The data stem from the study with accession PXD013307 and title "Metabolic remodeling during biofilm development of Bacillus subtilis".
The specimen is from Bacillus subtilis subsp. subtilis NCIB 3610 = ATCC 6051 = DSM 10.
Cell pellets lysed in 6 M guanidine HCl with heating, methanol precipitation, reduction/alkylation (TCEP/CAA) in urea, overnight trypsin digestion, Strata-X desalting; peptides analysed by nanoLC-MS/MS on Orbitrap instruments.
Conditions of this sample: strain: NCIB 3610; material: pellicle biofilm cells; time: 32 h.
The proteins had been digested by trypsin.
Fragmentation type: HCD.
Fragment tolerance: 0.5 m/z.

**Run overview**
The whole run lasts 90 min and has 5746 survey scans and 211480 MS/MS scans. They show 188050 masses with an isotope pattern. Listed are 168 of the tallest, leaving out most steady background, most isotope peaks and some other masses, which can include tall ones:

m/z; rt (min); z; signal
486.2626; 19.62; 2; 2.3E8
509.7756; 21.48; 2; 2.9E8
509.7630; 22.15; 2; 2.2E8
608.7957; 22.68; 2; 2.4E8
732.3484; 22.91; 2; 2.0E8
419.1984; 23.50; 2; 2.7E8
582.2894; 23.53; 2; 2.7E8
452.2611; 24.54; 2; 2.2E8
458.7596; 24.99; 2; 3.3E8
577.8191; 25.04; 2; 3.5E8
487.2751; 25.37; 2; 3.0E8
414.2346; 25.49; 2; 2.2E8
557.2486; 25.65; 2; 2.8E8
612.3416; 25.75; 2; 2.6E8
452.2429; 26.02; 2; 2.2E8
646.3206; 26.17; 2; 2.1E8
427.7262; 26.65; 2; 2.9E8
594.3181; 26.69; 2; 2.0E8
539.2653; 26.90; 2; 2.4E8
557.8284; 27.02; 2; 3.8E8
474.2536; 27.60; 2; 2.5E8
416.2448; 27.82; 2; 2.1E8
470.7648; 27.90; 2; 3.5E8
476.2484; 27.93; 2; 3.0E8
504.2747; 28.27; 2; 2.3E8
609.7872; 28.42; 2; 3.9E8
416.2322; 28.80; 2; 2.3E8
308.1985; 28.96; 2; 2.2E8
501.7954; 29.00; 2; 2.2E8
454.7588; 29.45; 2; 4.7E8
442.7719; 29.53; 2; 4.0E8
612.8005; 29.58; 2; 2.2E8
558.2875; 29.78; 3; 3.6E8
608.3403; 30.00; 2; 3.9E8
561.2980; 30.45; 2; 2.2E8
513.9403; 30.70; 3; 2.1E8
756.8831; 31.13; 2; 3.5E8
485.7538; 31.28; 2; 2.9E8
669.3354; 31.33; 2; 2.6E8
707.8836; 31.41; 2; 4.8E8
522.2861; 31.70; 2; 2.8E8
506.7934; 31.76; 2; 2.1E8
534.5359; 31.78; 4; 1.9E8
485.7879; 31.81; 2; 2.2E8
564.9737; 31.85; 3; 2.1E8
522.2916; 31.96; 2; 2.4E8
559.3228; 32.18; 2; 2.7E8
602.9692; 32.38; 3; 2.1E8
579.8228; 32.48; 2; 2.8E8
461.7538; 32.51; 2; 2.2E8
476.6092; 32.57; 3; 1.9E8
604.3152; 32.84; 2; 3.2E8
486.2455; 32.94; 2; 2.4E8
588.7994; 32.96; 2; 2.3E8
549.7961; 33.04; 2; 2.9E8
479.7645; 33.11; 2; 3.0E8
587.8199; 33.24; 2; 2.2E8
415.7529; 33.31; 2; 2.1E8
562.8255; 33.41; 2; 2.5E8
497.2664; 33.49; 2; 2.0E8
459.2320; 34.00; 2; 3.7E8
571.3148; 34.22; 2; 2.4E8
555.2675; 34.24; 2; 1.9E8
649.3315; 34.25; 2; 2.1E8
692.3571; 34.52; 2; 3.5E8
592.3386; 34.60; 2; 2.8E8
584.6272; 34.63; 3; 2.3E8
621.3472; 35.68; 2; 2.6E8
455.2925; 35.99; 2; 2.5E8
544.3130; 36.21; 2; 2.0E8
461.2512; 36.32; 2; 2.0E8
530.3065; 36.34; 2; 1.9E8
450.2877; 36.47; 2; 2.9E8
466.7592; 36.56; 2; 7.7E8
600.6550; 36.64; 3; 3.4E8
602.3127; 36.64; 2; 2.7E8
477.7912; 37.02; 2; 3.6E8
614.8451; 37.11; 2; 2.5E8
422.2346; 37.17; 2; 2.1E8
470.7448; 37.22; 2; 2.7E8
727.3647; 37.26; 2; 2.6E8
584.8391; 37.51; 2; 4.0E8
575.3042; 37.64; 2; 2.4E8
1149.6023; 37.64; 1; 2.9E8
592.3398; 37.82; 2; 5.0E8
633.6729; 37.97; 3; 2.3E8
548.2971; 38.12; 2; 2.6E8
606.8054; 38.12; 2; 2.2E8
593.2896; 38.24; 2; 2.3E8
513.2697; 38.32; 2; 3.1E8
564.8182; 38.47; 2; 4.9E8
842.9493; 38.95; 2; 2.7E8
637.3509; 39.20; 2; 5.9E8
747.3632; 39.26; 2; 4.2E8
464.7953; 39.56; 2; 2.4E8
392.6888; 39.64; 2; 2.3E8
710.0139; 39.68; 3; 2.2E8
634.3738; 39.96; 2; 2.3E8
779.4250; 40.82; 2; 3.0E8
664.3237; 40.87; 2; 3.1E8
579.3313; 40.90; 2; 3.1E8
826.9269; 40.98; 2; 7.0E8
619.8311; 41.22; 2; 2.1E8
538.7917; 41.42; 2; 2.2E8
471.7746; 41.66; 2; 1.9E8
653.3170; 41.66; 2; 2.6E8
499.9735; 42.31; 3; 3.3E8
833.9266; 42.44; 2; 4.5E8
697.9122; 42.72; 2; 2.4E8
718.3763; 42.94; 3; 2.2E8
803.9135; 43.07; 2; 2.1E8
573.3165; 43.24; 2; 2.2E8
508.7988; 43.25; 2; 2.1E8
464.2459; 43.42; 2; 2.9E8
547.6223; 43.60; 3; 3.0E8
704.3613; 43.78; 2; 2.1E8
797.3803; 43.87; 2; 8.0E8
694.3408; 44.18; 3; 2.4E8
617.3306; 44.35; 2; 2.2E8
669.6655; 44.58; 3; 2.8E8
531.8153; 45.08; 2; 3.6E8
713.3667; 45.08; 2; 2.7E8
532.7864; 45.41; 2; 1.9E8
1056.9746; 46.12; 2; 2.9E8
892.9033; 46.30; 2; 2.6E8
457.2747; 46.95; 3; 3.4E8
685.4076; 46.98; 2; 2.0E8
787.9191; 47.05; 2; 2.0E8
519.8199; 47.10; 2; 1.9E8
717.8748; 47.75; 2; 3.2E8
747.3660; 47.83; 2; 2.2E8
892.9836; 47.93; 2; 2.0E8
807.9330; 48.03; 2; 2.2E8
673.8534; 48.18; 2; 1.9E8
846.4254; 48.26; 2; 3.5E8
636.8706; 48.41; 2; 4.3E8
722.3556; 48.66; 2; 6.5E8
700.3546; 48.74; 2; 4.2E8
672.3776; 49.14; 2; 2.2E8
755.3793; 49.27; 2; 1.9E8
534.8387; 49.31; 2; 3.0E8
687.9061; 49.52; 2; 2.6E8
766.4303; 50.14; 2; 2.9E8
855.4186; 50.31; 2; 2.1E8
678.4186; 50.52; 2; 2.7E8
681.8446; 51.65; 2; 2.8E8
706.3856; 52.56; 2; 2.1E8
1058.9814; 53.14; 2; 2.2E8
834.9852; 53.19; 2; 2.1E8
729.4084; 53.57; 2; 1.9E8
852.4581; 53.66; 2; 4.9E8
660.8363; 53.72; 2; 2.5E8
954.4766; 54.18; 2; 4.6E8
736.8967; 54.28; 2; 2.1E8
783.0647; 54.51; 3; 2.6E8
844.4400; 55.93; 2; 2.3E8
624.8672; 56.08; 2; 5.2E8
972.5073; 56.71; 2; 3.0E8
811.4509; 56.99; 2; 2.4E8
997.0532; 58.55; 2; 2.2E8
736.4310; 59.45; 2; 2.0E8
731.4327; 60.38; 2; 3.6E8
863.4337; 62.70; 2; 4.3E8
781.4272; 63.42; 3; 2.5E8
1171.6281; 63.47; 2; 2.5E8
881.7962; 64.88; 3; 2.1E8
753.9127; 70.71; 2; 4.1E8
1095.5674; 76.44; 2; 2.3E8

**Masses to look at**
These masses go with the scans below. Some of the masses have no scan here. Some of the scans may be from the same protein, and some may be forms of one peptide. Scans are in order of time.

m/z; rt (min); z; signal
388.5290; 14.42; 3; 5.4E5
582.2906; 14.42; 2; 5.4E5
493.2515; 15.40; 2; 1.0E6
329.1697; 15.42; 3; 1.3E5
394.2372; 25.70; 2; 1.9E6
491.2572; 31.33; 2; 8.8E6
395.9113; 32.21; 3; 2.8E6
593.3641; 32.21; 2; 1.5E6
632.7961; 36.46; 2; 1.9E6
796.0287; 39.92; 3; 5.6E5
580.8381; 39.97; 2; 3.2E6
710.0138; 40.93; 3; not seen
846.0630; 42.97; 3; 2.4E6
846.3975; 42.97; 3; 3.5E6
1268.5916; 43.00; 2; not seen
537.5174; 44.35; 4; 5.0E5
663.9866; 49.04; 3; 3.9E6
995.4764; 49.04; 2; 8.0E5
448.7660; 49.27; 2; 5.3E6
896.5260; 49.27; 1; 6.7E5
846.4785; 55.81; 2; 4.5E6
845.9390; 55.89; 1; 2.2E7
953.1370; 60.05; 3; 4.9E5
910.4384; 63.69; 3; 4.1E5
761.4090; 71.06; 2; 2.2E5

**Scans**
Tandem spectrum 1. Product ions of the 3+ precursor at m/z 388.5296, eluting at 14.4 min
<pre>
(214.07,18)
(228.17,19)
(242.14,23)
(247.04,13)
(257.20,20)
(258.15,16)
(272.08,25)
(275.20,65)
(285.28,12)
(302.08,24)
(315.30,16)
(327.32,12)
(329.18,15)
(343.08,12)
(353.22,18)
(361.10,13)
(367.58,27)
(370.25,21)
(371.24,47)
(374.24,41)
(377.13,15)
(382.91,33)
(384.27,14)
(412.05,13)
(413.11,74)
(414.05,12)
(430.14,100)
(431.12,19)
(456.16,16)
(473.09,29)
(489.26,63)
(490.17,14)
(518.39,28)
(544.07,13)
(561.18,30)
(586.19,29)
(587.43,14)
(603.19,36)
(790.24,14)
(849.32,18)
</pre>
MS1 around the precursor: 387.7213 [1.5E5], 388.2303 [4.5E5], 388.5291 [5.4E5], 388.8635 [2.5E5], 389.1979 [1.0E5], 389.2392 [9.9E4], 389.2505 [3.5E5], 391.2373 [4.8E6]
Possible peptides:
#1 KGEDMNDVKK | very high
Marked peaks: {"257.20": "y2-H2O", "272.08": "b5-H2O^2", "275.20": "y2", "302.08": "y5^2", "329.18": "b6-H2O^2", "367.58": "y6^2", "374.24": "y3", "412.05": "b4-H2O", "413.11": "b4-NH3", "414.05": "b4-NH3 13C", "430.14": "b4", "431.12": "b4 13C", "489.26": "y4", "490.17": "y4 13C", "518.39": "y9^2", "561.18": "b5", "603.19": "y5", "790.24": "b7", "849.32": "y7"}

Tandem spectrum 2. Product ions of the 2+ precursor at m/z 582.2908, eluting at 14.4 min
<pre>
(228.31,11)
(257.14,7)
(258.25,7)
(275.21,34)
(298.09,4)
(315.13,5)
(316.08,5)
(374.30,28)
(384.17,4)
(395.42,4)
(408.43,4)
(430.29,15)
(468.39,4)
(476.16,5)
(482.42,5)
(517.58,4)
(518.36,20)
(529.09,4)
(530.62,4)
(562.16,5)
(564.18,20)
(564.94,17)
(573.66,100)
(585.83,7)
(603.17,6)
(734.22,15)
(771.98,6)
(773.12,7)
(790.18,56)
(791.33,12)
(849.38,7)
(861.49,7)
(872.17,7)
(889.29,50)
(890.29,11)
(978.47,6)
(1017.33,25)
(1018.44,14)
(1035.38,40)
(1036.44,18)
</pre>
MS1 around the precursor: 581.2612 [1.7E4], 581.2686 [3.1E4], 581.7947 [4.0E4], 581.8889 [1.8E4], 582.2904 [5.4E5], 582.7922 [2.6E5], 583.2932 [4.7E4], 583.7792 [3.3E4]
The same neutral mass as scan 1, at another charge and at about the same time. Recurring here: that scan's b4, b7, y2, y3, y5, y7 and y9^2.
Possible peptides:
#1 KGEDMNDVKK | very high
Marked peaks: {"257.14": "y2-H2O", "275.21": "y2", "298.09": "b3-NH3", "315.13": "b3", "374.30": "y3", "430.29": "b4", "518.36": "y9^2", "573.66": "prec-H2O^2", "603.17": "y5", "734.22": "y6", "773.12": "b7-NH3", "790.18": "b7", "791.33": "b7 13C", "849.38": "y7", "872.17": "b8-NH3", "889.29": "b8", "890.29": "b8 13C", "978.47": "y8", "1017.33": "b9", "1018.44": "b9 13C", "1035.38": "y9", "1036.44": "y9 13C"}

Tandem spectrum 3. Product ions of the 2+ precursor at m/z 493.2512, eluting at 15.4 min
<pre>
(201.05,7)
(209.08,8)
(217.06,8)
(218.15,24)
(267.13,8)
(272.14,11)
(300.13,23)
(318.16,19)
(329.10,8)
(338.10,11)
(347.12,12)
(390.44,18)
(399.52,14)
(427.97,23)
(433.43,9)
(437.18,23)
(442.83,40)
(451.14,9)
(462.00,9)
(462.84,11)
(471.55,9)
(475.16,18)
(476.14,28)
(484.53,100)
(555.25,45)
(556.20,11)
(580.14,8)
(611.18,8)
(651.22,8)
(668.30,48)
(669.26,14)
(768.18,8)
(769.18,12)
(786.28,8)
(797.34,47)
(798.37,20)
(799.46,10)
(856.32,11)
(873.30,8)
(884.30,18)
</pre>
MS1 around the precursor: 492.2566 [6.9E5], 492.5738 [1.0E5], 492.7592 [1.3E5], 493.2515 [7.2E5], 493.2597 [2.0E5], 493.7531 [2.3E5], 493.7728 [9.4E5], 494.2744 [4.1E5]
Possible peptides:
#1 TSELAHEAK | very high
Marked peaks: {"201.05": "y2-NH3", "218.15": "y2", "300.13": "b3-H2O", "318.16": "b3", "329.10": "y3-H2O", "347.12": "y3", "442.83": "y8^2", "484.53": "prec-H2O^2", "555.25": "y5", "556.20": "y5 13C", "611.18": "a6", "651.22": "y6-NH3", "668.30": "y6", "669.26": "y6 13C", "768.18": "b7", "797.34": "y7", "798.37": "y7 13C", "884.30": "y8"}

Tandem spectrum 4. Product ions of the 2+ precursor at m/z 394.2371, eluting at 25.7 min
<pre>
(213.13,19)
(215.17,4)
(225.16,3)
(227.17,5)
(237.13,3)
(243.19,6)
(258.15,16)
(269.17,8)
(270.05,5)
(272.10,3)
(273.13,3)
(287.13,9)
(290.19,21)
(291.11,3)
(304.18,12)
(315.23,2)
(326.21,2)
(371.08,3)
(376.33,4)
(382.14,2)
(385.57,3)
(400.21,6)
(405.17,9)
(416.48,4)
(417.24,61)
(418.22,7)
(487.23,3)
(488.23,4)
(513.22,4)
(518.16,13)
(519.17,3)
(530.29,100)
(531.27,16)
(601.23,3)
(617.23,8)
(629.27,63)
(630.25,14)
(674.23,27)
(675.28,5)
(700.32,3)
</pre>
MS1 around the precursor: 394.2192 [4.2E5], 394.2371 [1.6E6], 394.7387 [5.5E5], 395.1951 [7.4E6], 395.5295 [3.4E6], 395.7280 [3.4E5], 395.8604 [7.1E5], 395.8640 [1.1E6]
Possible peptides:
#1 SAVLIER | very high
Marked peaks: {"258.15": "b3", "287.13": "y2-NH3", "304.18": "y2", "315.23": "y5^2", "400.21": "y3-NH3", "417.24": "y3", "418.22": "y3 13C", "530.29": "y4", "531.27": "y4 13C", "629.27": "y5", "630.25": "y5 13C"}

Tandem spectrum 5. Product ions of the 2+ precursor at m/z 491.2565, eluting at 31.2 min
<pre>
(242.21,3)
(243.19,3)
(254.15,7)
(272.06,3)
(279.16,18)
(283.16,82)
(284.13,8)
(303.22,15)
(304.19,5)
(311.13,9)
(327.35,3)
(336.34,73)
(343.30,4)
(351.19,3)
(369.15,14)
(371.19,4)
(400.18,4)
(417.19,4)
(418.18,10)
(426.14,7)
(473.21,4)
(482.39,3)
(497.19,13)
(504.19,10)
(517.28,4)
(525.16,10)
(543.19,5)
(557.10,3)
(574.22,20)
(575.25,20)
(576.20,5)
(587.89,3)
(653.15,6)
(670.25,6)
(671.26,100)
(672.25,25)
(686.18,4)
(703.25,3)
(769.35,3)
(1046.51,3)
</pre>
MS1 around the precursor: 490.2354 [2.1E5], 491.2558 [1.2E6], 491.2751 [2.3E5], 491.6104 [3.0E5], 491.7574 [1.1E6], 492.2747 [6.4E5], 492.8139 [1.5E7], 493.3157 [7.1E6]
Possible peptides:
#1 FYPGVDGVK | very high
Marked peaks: {"283.16": "a2", "303.22": "y3", "311.13": "b2", "336.34": "y7^2", "400.18": "y4-H2O", "418.18": "y4", "482.39": "prec-H2O^2", "517.28": "y5", "574.22": "y6", "671.26": "y7", "672.25": "y7 13C"}

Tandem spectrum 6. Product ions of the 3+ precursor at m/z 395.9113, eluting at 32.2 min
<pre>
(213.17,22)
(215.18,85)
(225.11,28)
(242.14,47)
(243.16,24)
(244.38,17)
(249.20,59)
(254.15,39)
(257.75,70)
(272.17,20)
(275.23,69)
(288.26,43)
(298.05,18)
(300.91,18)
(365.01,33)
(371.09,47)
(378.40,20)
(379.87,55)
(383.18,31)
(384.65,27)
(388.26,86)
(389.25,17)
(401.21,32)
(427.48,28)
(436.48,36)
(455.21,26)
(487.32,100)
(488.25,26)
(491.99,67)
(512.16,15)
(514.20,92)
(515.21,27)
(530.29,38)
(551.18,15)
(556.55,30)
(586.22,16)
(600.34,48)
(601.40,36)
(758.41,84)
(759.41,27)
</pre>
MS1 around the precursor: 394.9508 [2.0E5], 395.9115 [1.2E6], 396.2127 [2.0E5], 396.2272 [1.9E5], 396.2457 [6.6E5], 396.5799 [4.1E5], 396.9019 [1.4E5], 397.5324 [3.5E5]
Possible peptides:
#1 GQELGTLVLKK | very high
Marked peaks: {"275.23": "y2", "298.05": "b3-NH3", "300.91": "y5^2", "379.87": "y7^2", "388.26": "y3", "389.25": "y3 13C", "427.48": "y8-H2O^2", "436.48": "y8^2", "487.32": "y4", "488.25": "y4 13C", "586.22": "b6", "600.34": "y5", "758.41": "y7", "759.41": "y7 13C"}

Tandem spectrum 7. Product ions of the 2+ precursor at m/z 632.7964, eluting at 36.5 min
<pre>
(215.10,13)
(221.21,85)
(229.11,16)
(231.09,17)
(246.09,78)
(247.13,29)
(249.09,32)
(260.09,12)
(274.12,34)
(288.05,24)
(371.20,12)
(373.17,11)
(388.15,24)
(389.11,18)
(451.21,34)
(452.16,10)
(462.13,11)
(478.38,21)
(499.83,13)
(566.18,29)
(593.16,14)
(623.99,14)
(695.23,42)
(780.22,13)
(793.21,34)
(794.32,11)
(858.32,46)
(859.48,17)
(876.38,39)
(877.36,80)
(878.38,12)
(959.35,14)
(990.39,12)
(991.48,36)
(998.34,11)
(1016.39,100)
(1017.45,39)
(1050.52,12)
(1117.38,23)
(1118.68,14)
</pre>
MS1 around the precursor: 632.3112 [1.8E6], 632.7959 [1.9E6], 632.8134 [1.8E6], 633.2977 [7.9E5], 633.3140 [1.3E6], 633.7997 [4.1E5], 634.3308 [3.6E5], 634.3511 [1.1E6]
Possible peptides:
#1 FTGTYEDYLR | very high
Marked peaks: {"231.09": "b2-H2O", "249.09": "b2", "288.05": "b3-H2O or y2", "451.21": "y3", "452.16": "y3 13C", "499.83": "y8-H2O^2", "566.18": "y4", "623.99": "prec-H2O^2", "695.23": "y5", "858.32": "y6", "859.48": "y6 13C", "959.35": "y7", "998.34": "y8-H2O", "1016.39": "y8", "1017.45": "y8 13C", "1117.38": "y9"}

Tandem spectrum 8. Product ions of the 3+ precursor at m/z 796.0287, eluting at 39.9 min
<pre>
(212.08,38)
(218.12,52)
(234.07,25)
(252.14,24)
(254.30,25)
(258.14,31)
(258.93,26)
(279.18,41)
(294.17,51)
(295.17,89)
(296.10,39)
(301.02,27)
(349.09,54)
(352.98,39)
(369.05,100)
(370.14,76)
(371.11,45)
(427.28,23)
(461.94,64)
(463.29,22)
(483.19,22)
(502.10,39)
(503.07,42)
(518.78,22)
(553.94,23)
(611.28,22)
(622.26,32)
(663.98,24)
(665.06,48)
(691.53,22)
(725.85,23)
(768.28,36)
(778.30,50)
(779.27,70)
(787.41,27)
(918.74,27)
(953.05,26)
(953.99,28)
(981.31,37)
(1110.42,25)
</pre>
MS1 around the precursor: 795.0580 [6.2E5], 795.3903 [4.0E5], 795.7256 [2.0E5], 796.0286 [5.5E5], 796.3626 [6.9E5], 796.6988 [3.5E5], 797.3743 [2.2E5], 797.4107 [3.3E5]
Possible peptides:
#1 NPTGLTEEGHYSSAYDMAIMAK | high
Marked peaks: {"212.08": "b2", "218.12": "y2", "349.09": "y3", "483.19": "b5", "518.78": "b10^2", "725.85": "y20^3", "779.27": "y7", "918.74": "b17-H2O^2 or b17-NH3^2", "953.99": "b18-H2O^2"}

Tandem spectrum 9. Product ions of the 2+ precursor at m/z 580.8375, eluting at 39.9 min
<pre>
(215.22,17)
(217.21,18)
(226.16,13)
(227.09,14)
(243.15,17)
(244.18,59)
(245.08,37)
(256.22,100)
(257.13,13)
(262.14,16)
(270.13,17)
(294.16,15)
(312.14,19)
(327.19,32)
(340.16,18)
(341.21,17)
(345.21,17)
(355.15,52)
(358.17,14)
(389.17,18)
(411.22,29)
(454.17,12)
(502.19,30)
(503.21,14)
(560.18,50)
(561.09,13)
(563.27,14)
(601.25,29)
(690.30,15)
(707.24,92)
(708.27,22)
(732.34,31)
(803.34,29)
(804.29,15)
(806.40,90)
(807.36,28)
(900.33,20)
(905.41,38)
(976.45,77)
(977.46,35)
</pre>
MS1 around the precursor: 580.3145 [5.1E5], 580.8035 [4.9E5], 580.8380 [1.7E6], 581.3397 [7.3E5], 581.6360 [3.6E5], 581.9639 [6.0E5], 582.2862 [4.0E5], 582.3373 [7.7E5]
Possible peptides:
#1 AIAVVFGASTPK | very high
Marked peaks: {"226.16": "y2-H2O", "227.09": "y2-NH3", "244.18": "y2", "256.22": "b3", "345.21": "y3", "355.15": "b4", "454.17": "b5", "503.21": "y5", "560.18": "y6", "561.09": "y6 13C", "601.25": "b6", "690.30": "y7-NH3", "707.24": "y7", "708.27": "y7 13C", "806.40": "y8", "807.36": "y8 13C", "905.41": "y9", "976.45": "y10", "977.46": "y10 13C"}

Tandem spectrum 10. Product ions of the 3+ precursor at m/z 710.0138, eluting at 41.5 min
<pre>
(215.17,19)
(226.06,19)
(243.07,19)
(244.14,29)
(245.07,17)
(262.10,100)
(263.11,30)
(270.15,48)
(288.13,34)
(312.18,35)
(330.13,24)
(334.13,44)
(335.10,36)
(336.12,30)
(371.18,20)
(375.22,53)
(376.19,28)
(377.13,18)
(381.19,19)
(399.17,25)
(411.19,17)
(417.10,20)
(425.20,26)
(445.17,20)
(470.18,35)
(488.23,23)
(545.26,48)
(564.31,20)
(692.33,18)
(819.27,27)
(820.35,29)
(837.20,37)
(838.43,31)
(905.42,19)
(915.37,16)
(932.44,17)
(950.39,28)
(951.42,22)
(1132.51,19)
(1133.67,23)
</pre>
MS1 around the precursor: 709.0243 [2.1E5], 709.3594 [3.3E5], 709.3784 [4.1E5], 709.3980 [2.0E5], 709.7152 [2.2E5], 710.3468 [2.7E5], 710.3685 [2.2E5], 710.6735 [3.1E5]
Possible peptides: no peptide assigned

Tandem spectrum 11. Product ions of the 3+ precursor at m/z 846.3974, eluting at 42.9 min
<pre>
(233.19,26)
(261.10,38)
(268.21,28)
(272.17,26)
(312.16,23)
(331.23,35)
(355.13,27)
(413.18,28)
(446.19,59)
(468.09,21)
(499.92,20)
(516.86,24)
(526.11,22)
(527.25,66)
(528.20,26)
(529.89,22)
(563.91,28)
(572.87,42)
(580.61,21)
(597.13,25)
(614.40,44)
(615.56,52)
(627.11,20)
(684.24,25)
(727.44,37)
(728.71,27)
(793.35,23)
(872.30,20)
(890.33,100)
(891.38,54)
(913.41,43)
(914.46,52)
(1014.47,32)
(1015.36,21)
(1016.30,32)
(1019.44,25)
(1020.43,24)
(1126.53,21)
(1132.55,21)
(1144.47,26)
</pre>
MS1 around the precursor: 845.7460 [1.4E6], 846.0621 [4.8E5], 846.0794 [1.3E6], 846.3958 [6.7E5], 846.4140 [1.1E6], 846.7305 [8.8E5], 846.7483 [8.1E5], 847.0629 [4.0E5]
Possible peptides:
#1 TSEHAASMGGSQIFLEPGEEMTVK picked at isotope +1 | high
Marked peaks: {"446.19": "y8^2", "526.11": "b5", "563.91": "b12-H2O^2", "572.87": "b12^2", "597.13": "b6", "684.24": "b7", "793.35": "y7", "872.30": "b9", "890.33": "y8", "891.38": "y8 13C", "1016.30": "b11", "1019.44": "y9", "1132.55": "y10", "1144.47": "b12"}

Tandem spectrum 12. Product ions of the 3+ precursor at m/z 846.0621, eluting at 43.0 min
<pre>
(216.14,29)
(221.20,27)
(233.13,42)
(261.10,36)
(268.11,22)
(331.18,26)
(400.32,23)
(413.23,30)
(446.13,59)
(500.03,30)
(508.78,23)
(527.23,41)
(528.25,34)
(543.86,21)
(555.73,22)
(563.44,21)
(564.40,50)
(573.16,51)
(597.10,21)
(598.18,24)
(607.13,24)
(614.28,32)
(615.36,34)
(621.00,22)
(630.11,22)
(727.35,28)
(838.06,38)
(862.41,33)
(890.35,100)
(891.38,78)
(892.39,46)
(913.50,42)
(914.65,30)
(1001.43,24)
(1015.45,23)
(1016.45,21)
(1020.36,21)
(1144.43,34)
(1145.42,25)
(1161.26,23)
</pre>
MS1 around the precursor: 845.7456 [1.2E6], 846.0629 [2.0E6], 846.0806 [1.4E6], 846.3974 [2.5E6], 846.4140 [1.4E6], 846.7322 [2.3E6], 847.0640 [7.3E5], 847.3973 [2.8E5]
Possible peptides:
#1 TSEHAASMGGSQIFLEPGEEMTVK | low
Marked peaks: {"508.78": "b11^2", "573.16": "b12^2", "597.10": "b6", "607.13": "y5", "890.35": "y8", "1001.43": "y9-H2O", "1144.43": "b12", "1145.42": "b12 13C"}

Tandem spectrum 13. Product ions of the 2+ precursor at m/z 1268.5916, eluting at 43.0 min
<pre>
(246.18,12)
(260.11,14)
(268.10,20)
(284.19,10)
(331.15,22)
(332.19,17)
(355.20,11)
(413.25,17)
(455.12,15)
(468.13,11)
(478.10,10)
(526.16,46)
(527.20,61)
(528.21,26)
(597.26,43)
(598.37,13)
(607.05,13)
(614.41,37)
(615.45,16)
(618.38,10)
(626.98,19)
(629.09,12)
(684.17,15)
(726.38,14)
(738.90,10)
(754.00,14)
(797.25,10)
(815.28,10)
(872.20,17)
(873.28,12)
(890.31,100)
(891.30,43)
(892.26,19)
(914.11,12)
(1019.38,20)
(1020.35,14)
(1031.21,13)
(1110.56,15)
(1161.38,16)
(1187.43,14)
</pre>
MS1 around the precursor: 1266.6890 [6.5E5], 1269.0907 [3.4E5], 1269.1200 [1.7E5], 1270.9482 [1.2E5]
Possible peptides:
#1 TSEHAASMGGSQIFLEPGEEMTVK | very high
Marked peaks: {"246.18": "y2", "455.12": "b4", "478.10": "y4", "526.16": "b5", "597.26": "b6", "598.37": "b6 13C", "684.17": "b7", "797.25": "b8-H2O", "815.28": "b8", "872.20": "b9", "890.31": "y8", "891.30": "y8 13C", "1019.38": "y9", "1020.35": "y9 13C"}

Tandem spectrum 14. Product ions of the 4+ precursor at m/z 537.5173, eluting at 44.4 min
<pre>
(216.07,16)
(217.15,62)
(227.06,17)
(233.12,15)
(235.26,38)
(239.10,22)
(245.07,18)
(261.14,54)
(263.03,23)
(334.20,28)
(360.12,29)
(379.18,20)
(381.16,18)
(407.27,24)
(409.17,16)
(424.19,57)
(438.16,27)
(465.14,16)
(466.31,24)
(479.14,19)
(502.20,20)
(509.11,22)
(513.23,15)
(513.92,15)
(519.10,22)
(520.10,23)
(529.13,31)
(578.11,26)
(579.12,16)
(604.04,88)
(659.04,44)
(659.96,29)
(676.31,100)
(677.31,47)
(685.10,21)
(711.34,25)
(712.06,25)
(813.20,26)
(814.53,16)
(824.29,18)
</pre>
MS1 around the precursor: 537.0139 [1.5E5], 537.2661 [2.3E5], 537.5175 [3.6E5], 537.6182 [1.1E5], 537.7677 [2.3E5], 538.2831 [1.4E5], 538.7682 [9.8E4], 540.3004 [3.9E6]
Possible peptides:
#1 MLDFAFSQYETHPLYKR picked at isotope +1 | very high
Marked peaks: {"217.15": "a2", "227.06": "b2-H2O", "245.07": "b2", "360.12": "b3", "466.31": "y3", "578.11": "b5", "604.04": "y9^2", "676.31": "y5", "677.31": "y5 13C", "711.34": "y11^2", "813.20": "y6"}

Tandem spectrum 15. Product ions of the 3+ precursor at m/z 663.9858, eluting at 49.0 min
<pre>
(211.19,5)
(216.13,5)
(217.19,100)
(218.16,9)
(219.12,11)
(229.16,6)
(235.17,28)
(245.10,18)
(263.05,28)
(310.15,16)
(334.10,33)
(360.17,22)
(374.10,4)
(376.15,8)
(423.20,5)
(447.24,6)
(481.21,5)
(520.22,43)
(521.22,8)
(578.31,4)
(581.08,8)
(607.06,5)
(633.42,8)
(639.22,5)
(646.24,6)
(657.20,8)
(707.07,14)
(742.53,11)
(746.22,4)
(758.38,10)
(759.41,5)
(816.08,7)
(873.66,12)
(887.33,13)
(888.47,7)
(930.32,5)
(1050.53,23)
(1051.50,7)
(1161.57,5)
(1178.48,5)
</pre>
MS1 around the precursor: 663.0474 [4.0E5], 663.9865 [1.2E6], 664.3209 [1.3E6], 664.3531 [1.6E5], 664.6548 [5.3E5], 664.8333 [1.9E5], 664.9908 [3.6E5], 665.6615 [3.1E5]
Possible peptides:
#1 MLDFAFSQYETHPLYK | very high
Marked peaks: {"217.19": "a2", "245.10": "b2", "310.15": "y2", "360.17": "b3", "423.20": "y3", "520.22": "y4", "521.22": "y4 13C", "578.31": "b5", "633.42": "y10^2", "657.20": "y5", "707.07": "y11^2", "742.53": "y12^2", "758.38": "y6", "759.41": "y6 13C", "816.08": "y13^2", "873.66": "y14^2", "887.33": "y7", "888.47": "y7 13C", "1050.53": "y8", "1051.50": "y8 13C", "1161.57": "y9-NH3", "1178.48": "y9"}

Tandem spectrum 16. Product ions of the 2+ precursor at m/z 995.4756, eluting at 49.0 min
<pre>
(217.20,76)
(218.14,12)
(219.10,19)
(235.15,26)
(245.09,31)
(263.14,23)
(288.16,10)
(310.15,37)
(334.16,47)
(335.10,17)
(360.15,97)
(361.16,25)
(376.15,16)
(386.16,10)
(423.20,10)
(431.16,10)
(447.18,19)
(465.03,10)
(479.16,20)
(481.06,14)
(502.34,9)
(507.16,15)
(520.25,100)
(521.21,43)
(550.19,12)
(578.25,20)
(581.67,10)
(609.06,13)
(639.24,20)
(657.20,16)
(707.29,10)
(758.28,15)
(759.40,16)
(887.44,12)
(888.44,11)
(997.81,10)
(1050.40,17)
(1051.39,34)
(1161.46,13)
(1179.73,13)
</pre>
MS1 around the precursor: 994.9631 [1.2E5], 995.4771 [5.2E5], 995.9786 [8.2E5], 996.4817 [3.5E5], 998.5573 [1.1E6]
The same neutral mass as scan 15, at another charge and at about the same time. Shared peaks include scan 15's b5, y2, y3, y4, y5, y6, y7 and y8.
Possible peptides:
#1 MLDFAFSQYETHPLYK | very high
Marked peaks: {"217.20": "a2", "245.09": "b2", "310.15": "y2", "360.15": "b3", "361.16": "b3 13C", "423.20": "y3", "479.16": "a4", "507.16": "b4", "520.25": "y4", "521.21": "y4 13C", "550.19": "a5", "578.25": "b5", "639.24": "y5-H2O", "657.20": "y5", "707.29": "b6-H2O", "758.28": "y6", "887.44": "y7", "1050.40": "y8", "1161.46": "y9-NH3"}

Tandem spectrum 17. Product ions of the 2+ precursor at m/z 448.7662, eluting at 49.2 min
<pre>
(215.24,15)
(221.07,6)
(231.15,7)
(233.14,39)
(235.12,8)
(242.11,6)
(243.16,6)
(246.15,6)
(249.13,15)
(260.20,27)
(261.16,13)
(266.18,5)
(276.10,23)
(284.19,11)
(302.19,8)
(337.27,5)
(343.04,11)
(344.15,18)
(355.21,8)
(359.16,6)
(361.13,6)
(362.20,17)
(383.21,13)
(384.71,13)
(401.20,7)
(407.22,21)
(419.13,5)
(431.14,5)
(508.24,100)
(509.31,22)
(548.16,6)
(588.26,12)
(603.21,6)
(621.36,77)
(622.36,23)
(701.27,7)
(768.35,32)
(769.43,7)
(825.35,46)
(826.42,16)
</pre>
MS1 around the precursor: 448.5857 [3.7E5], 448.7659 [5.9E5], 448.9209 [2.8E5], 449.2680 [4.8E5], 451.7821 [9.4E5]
Possible peptides:
#1 AGFITFLK | very high
Marked peaks: {"242.11": "y2-H2O", "243.16": "y2-NH3", "260.20": "y2", "276.10": "b3", "302.19": "y5-H2O^2", "361.13": "a4", "384.71": "y6^2", "407.22": "y3", "508.24": "y4", "509.31": "y4 13C", "621.36": "y5", "622.36": "y5 13C", "768.35": "y6", "769.43": "y6 13C", "825.35": "y7", "826.42": "y7 13C"}

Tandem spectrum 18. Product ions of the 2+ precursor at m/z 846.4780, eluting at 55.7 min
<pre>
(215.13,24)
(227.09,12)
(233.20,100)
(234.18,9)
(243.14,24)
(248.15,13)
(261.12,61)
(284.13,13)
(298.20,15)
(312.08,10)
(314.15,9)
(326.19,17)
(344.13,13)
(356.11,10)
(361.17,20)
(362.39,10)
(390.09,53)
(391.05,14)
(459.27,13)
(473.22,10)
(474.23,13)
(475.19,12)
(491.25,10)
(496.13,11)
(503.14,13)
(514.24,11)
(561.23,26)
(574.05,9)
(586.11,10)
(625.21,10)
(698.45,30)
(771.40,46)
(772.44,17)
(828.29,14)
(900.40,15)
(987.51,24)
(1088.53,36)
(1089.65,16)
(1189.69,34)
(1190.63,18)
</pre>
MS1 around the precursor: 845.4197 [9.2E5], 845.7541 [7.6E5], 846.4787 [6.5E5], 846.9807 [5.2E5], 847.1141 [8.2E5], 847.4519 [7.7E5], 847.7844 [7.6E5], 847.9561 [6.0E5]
Possible peptides:
#1 FIELTTSEPISILTK | very high
Marked peaks: {"233.20": "a2", "243.14": "b2-H2O", "248.15": "y2", "261.12": "b2", "344.13": "y3-NH3", "361.17": "y3", "390.09": "b3", "391.05": "b3 13C", "474.23": "y4", "503.14": "b4", "561.23": "y5", "771.40": "y7", "772.44": "y7 13C", "900.40": "y8", "987.51": "y9", "1088.53": "y10", "1089.65": "y10 13C", "1189.69": "y11", "1190.63": "y11 13C"}

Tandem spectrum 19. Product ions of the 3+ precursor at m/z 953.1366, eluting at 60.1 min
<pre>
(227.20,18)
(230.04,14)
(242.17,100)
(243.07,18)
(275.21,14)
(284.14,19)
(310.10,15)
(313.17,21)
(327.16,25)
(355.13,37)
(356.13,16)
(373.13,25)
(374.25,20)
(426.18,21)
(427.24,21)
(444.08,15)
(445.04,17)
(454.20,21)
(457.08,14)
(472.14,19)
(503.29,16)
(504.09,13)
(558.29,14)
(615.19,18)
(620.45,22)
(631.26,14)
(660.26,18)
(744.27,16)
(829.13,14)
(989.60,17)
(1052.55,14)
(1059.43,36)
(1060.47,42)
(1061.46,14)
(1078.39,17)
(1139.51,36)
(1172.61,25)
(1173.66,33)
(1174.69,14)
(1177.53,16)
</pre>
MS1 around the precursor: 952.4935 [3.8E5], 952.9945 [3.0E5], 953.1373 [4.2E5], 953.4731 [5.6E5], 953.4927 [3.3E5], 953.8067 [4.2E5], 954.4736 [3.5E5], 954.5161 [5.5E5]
Possible peptides:
#1 GIAIASGNDASVAMAEFISGSEEEFVKK | high
Marked peaks: {"242.17": "b3", "275.21": "y2", "327.16": "a4", "355.13": "b4", "426.18": "b5", "503.29": "y4-H2O", "1052.55": "y9", "1139.51": "y10"}

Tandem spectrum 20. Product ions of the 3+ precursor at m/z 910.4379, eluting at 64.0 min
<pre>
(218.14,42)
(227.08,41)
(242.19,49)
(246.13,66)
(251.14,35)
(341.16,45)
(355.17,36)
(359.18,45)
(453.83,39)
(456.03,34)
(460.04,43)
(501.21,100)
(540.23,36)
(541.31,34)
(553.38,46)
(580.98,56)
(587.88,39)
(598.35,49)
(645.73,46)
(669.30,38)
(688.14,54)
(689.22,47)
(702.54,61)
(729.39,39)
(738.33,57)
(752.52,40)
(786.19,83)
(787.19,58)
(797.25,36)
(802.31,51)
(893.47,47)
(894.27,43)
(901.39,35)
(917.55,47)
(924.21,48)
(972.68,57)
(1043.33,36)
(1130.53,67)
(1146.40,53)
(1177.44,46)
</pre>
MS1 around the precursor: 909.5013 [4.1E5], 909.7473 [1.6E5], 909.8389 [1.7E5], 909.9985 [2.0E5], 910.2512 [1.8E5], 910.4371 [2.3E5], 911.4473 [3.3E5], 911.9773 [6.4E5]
Possible peptides:
#1 GIAIASGNDASVAMAEFISGSEEEFVK | low
Marked peaks: {"242.19": "b3", "246.13": "y2", "355.17": "b4", "802.31": "y14^2", "924.21": "y8"}

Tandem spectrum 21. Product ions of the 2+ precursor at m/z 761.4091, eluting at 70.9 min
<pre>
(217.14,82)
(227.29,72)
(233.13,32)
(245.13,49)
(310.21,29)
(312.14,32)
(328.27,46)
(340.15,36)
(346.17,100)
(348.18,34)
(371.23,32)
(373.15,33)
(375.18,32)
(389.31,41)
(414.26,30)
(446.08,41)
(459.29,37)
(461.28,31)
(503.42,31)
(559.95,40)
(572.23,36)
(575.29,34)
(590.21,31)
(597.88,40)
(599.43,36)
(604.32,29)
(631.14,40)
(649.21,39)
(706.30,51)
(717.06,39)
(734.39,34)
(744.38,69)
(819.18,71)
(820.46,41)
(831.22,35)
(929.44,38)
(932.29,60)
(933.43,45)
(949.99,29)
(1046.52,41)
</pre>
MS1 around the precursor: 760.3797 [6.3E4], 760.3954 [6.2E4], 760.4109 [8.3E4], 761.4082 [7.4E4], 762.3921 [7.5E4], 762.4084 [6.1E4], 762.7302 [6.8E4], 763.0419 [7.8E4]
Possible peptides:
#1 IMTMLLIMEALDK | very high
Marked peaks: {"217.14": "a2", "245.13": "b2", "346.17": "b3", "375.18": "y3", "446.08": "y4", "572.23": "b5-H2O", "575.29": "y5", "590.21": "b5", "706.30": "y6", "819.18": "y7", "932.29": "y8", "933.43": "y8 13C"}

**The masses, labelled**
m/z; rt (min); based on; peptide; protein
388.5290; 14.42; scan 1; KGEDMNDVKK; dacF
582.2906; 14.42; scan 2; KGEDMNDVKK; dacF
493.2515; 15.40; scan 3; TSELAHEAK; dacF
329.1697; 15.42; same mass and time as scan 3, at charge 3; TSELAHEAK; dacF
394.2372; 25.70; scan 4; SAVLIER; dacF
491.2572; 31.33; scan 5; FYPGVDGVK; dacF
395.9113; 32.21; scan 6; GQELGTLVLKK; dacF
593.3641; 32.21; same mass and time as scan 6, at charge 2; GQELGTLVLKK; dacF
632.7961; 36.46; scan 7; FTGTYEDYLR; dacF
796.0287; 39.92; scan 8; NPTGLTEEGHYSSAYDMAIMAK; dacF
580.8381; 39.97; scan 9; AIAVVFGASTPK; dacF
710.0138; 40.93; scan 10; unknown; -
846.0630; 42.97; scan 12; TSEHAASMGGSQIFLEPGEEMTVK (uncertain); dacF, if the peptide is right
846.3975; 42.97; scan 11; TSEHAASMGGSQIFLEPGEEMTVK picked at isotope +1; dacF
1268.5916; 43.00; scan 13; TSEHAASMGGSQIFLEPGEEMTVK; dacF
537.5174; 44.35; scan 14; MLDFAFSQYETHPLYKR picked at isotope +1; dacF
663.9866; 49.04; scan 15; MLDFAFSQYETHPLYK; dacF
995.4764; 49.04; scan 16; MLDFAFSQYETHPLYK; dacF
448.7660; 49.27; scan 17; AGFITFLK; dacF
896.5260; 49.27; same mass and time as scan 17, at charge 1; AGFITFLK; dacF
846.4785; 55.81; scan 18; FIELTTSEPISILTK; dacF
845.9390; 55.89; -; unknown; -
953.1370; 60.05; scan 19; GIAIASGNDASVAMAEFISGSEEEFVKK; dacF
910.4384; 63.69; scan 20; GIAIASGNDASVAMAEFISGSEEEFVK (only a guess); dacF, if the peptide is right
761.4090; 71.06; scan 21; IMTMLLIMEALDK; dacF

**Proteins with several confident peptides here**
- Scans 1, 2, 3, 4, 5, 6, 7, 8, 9, 11, 13, 14, 15, 16, 17, 18, 19 and 21: 15 peptides of D-alanyl-D-alanine carboxypeptidase DacF (dacF, P38422). These scans cover residues 30-45, 68-80, 91-114, 119-146, 163-184, 195-204, 222-230, 252-263, 272-288, 304-328, 343-353 and 372-379 of its 389 residues. Scans 12 and 20 may belong here too.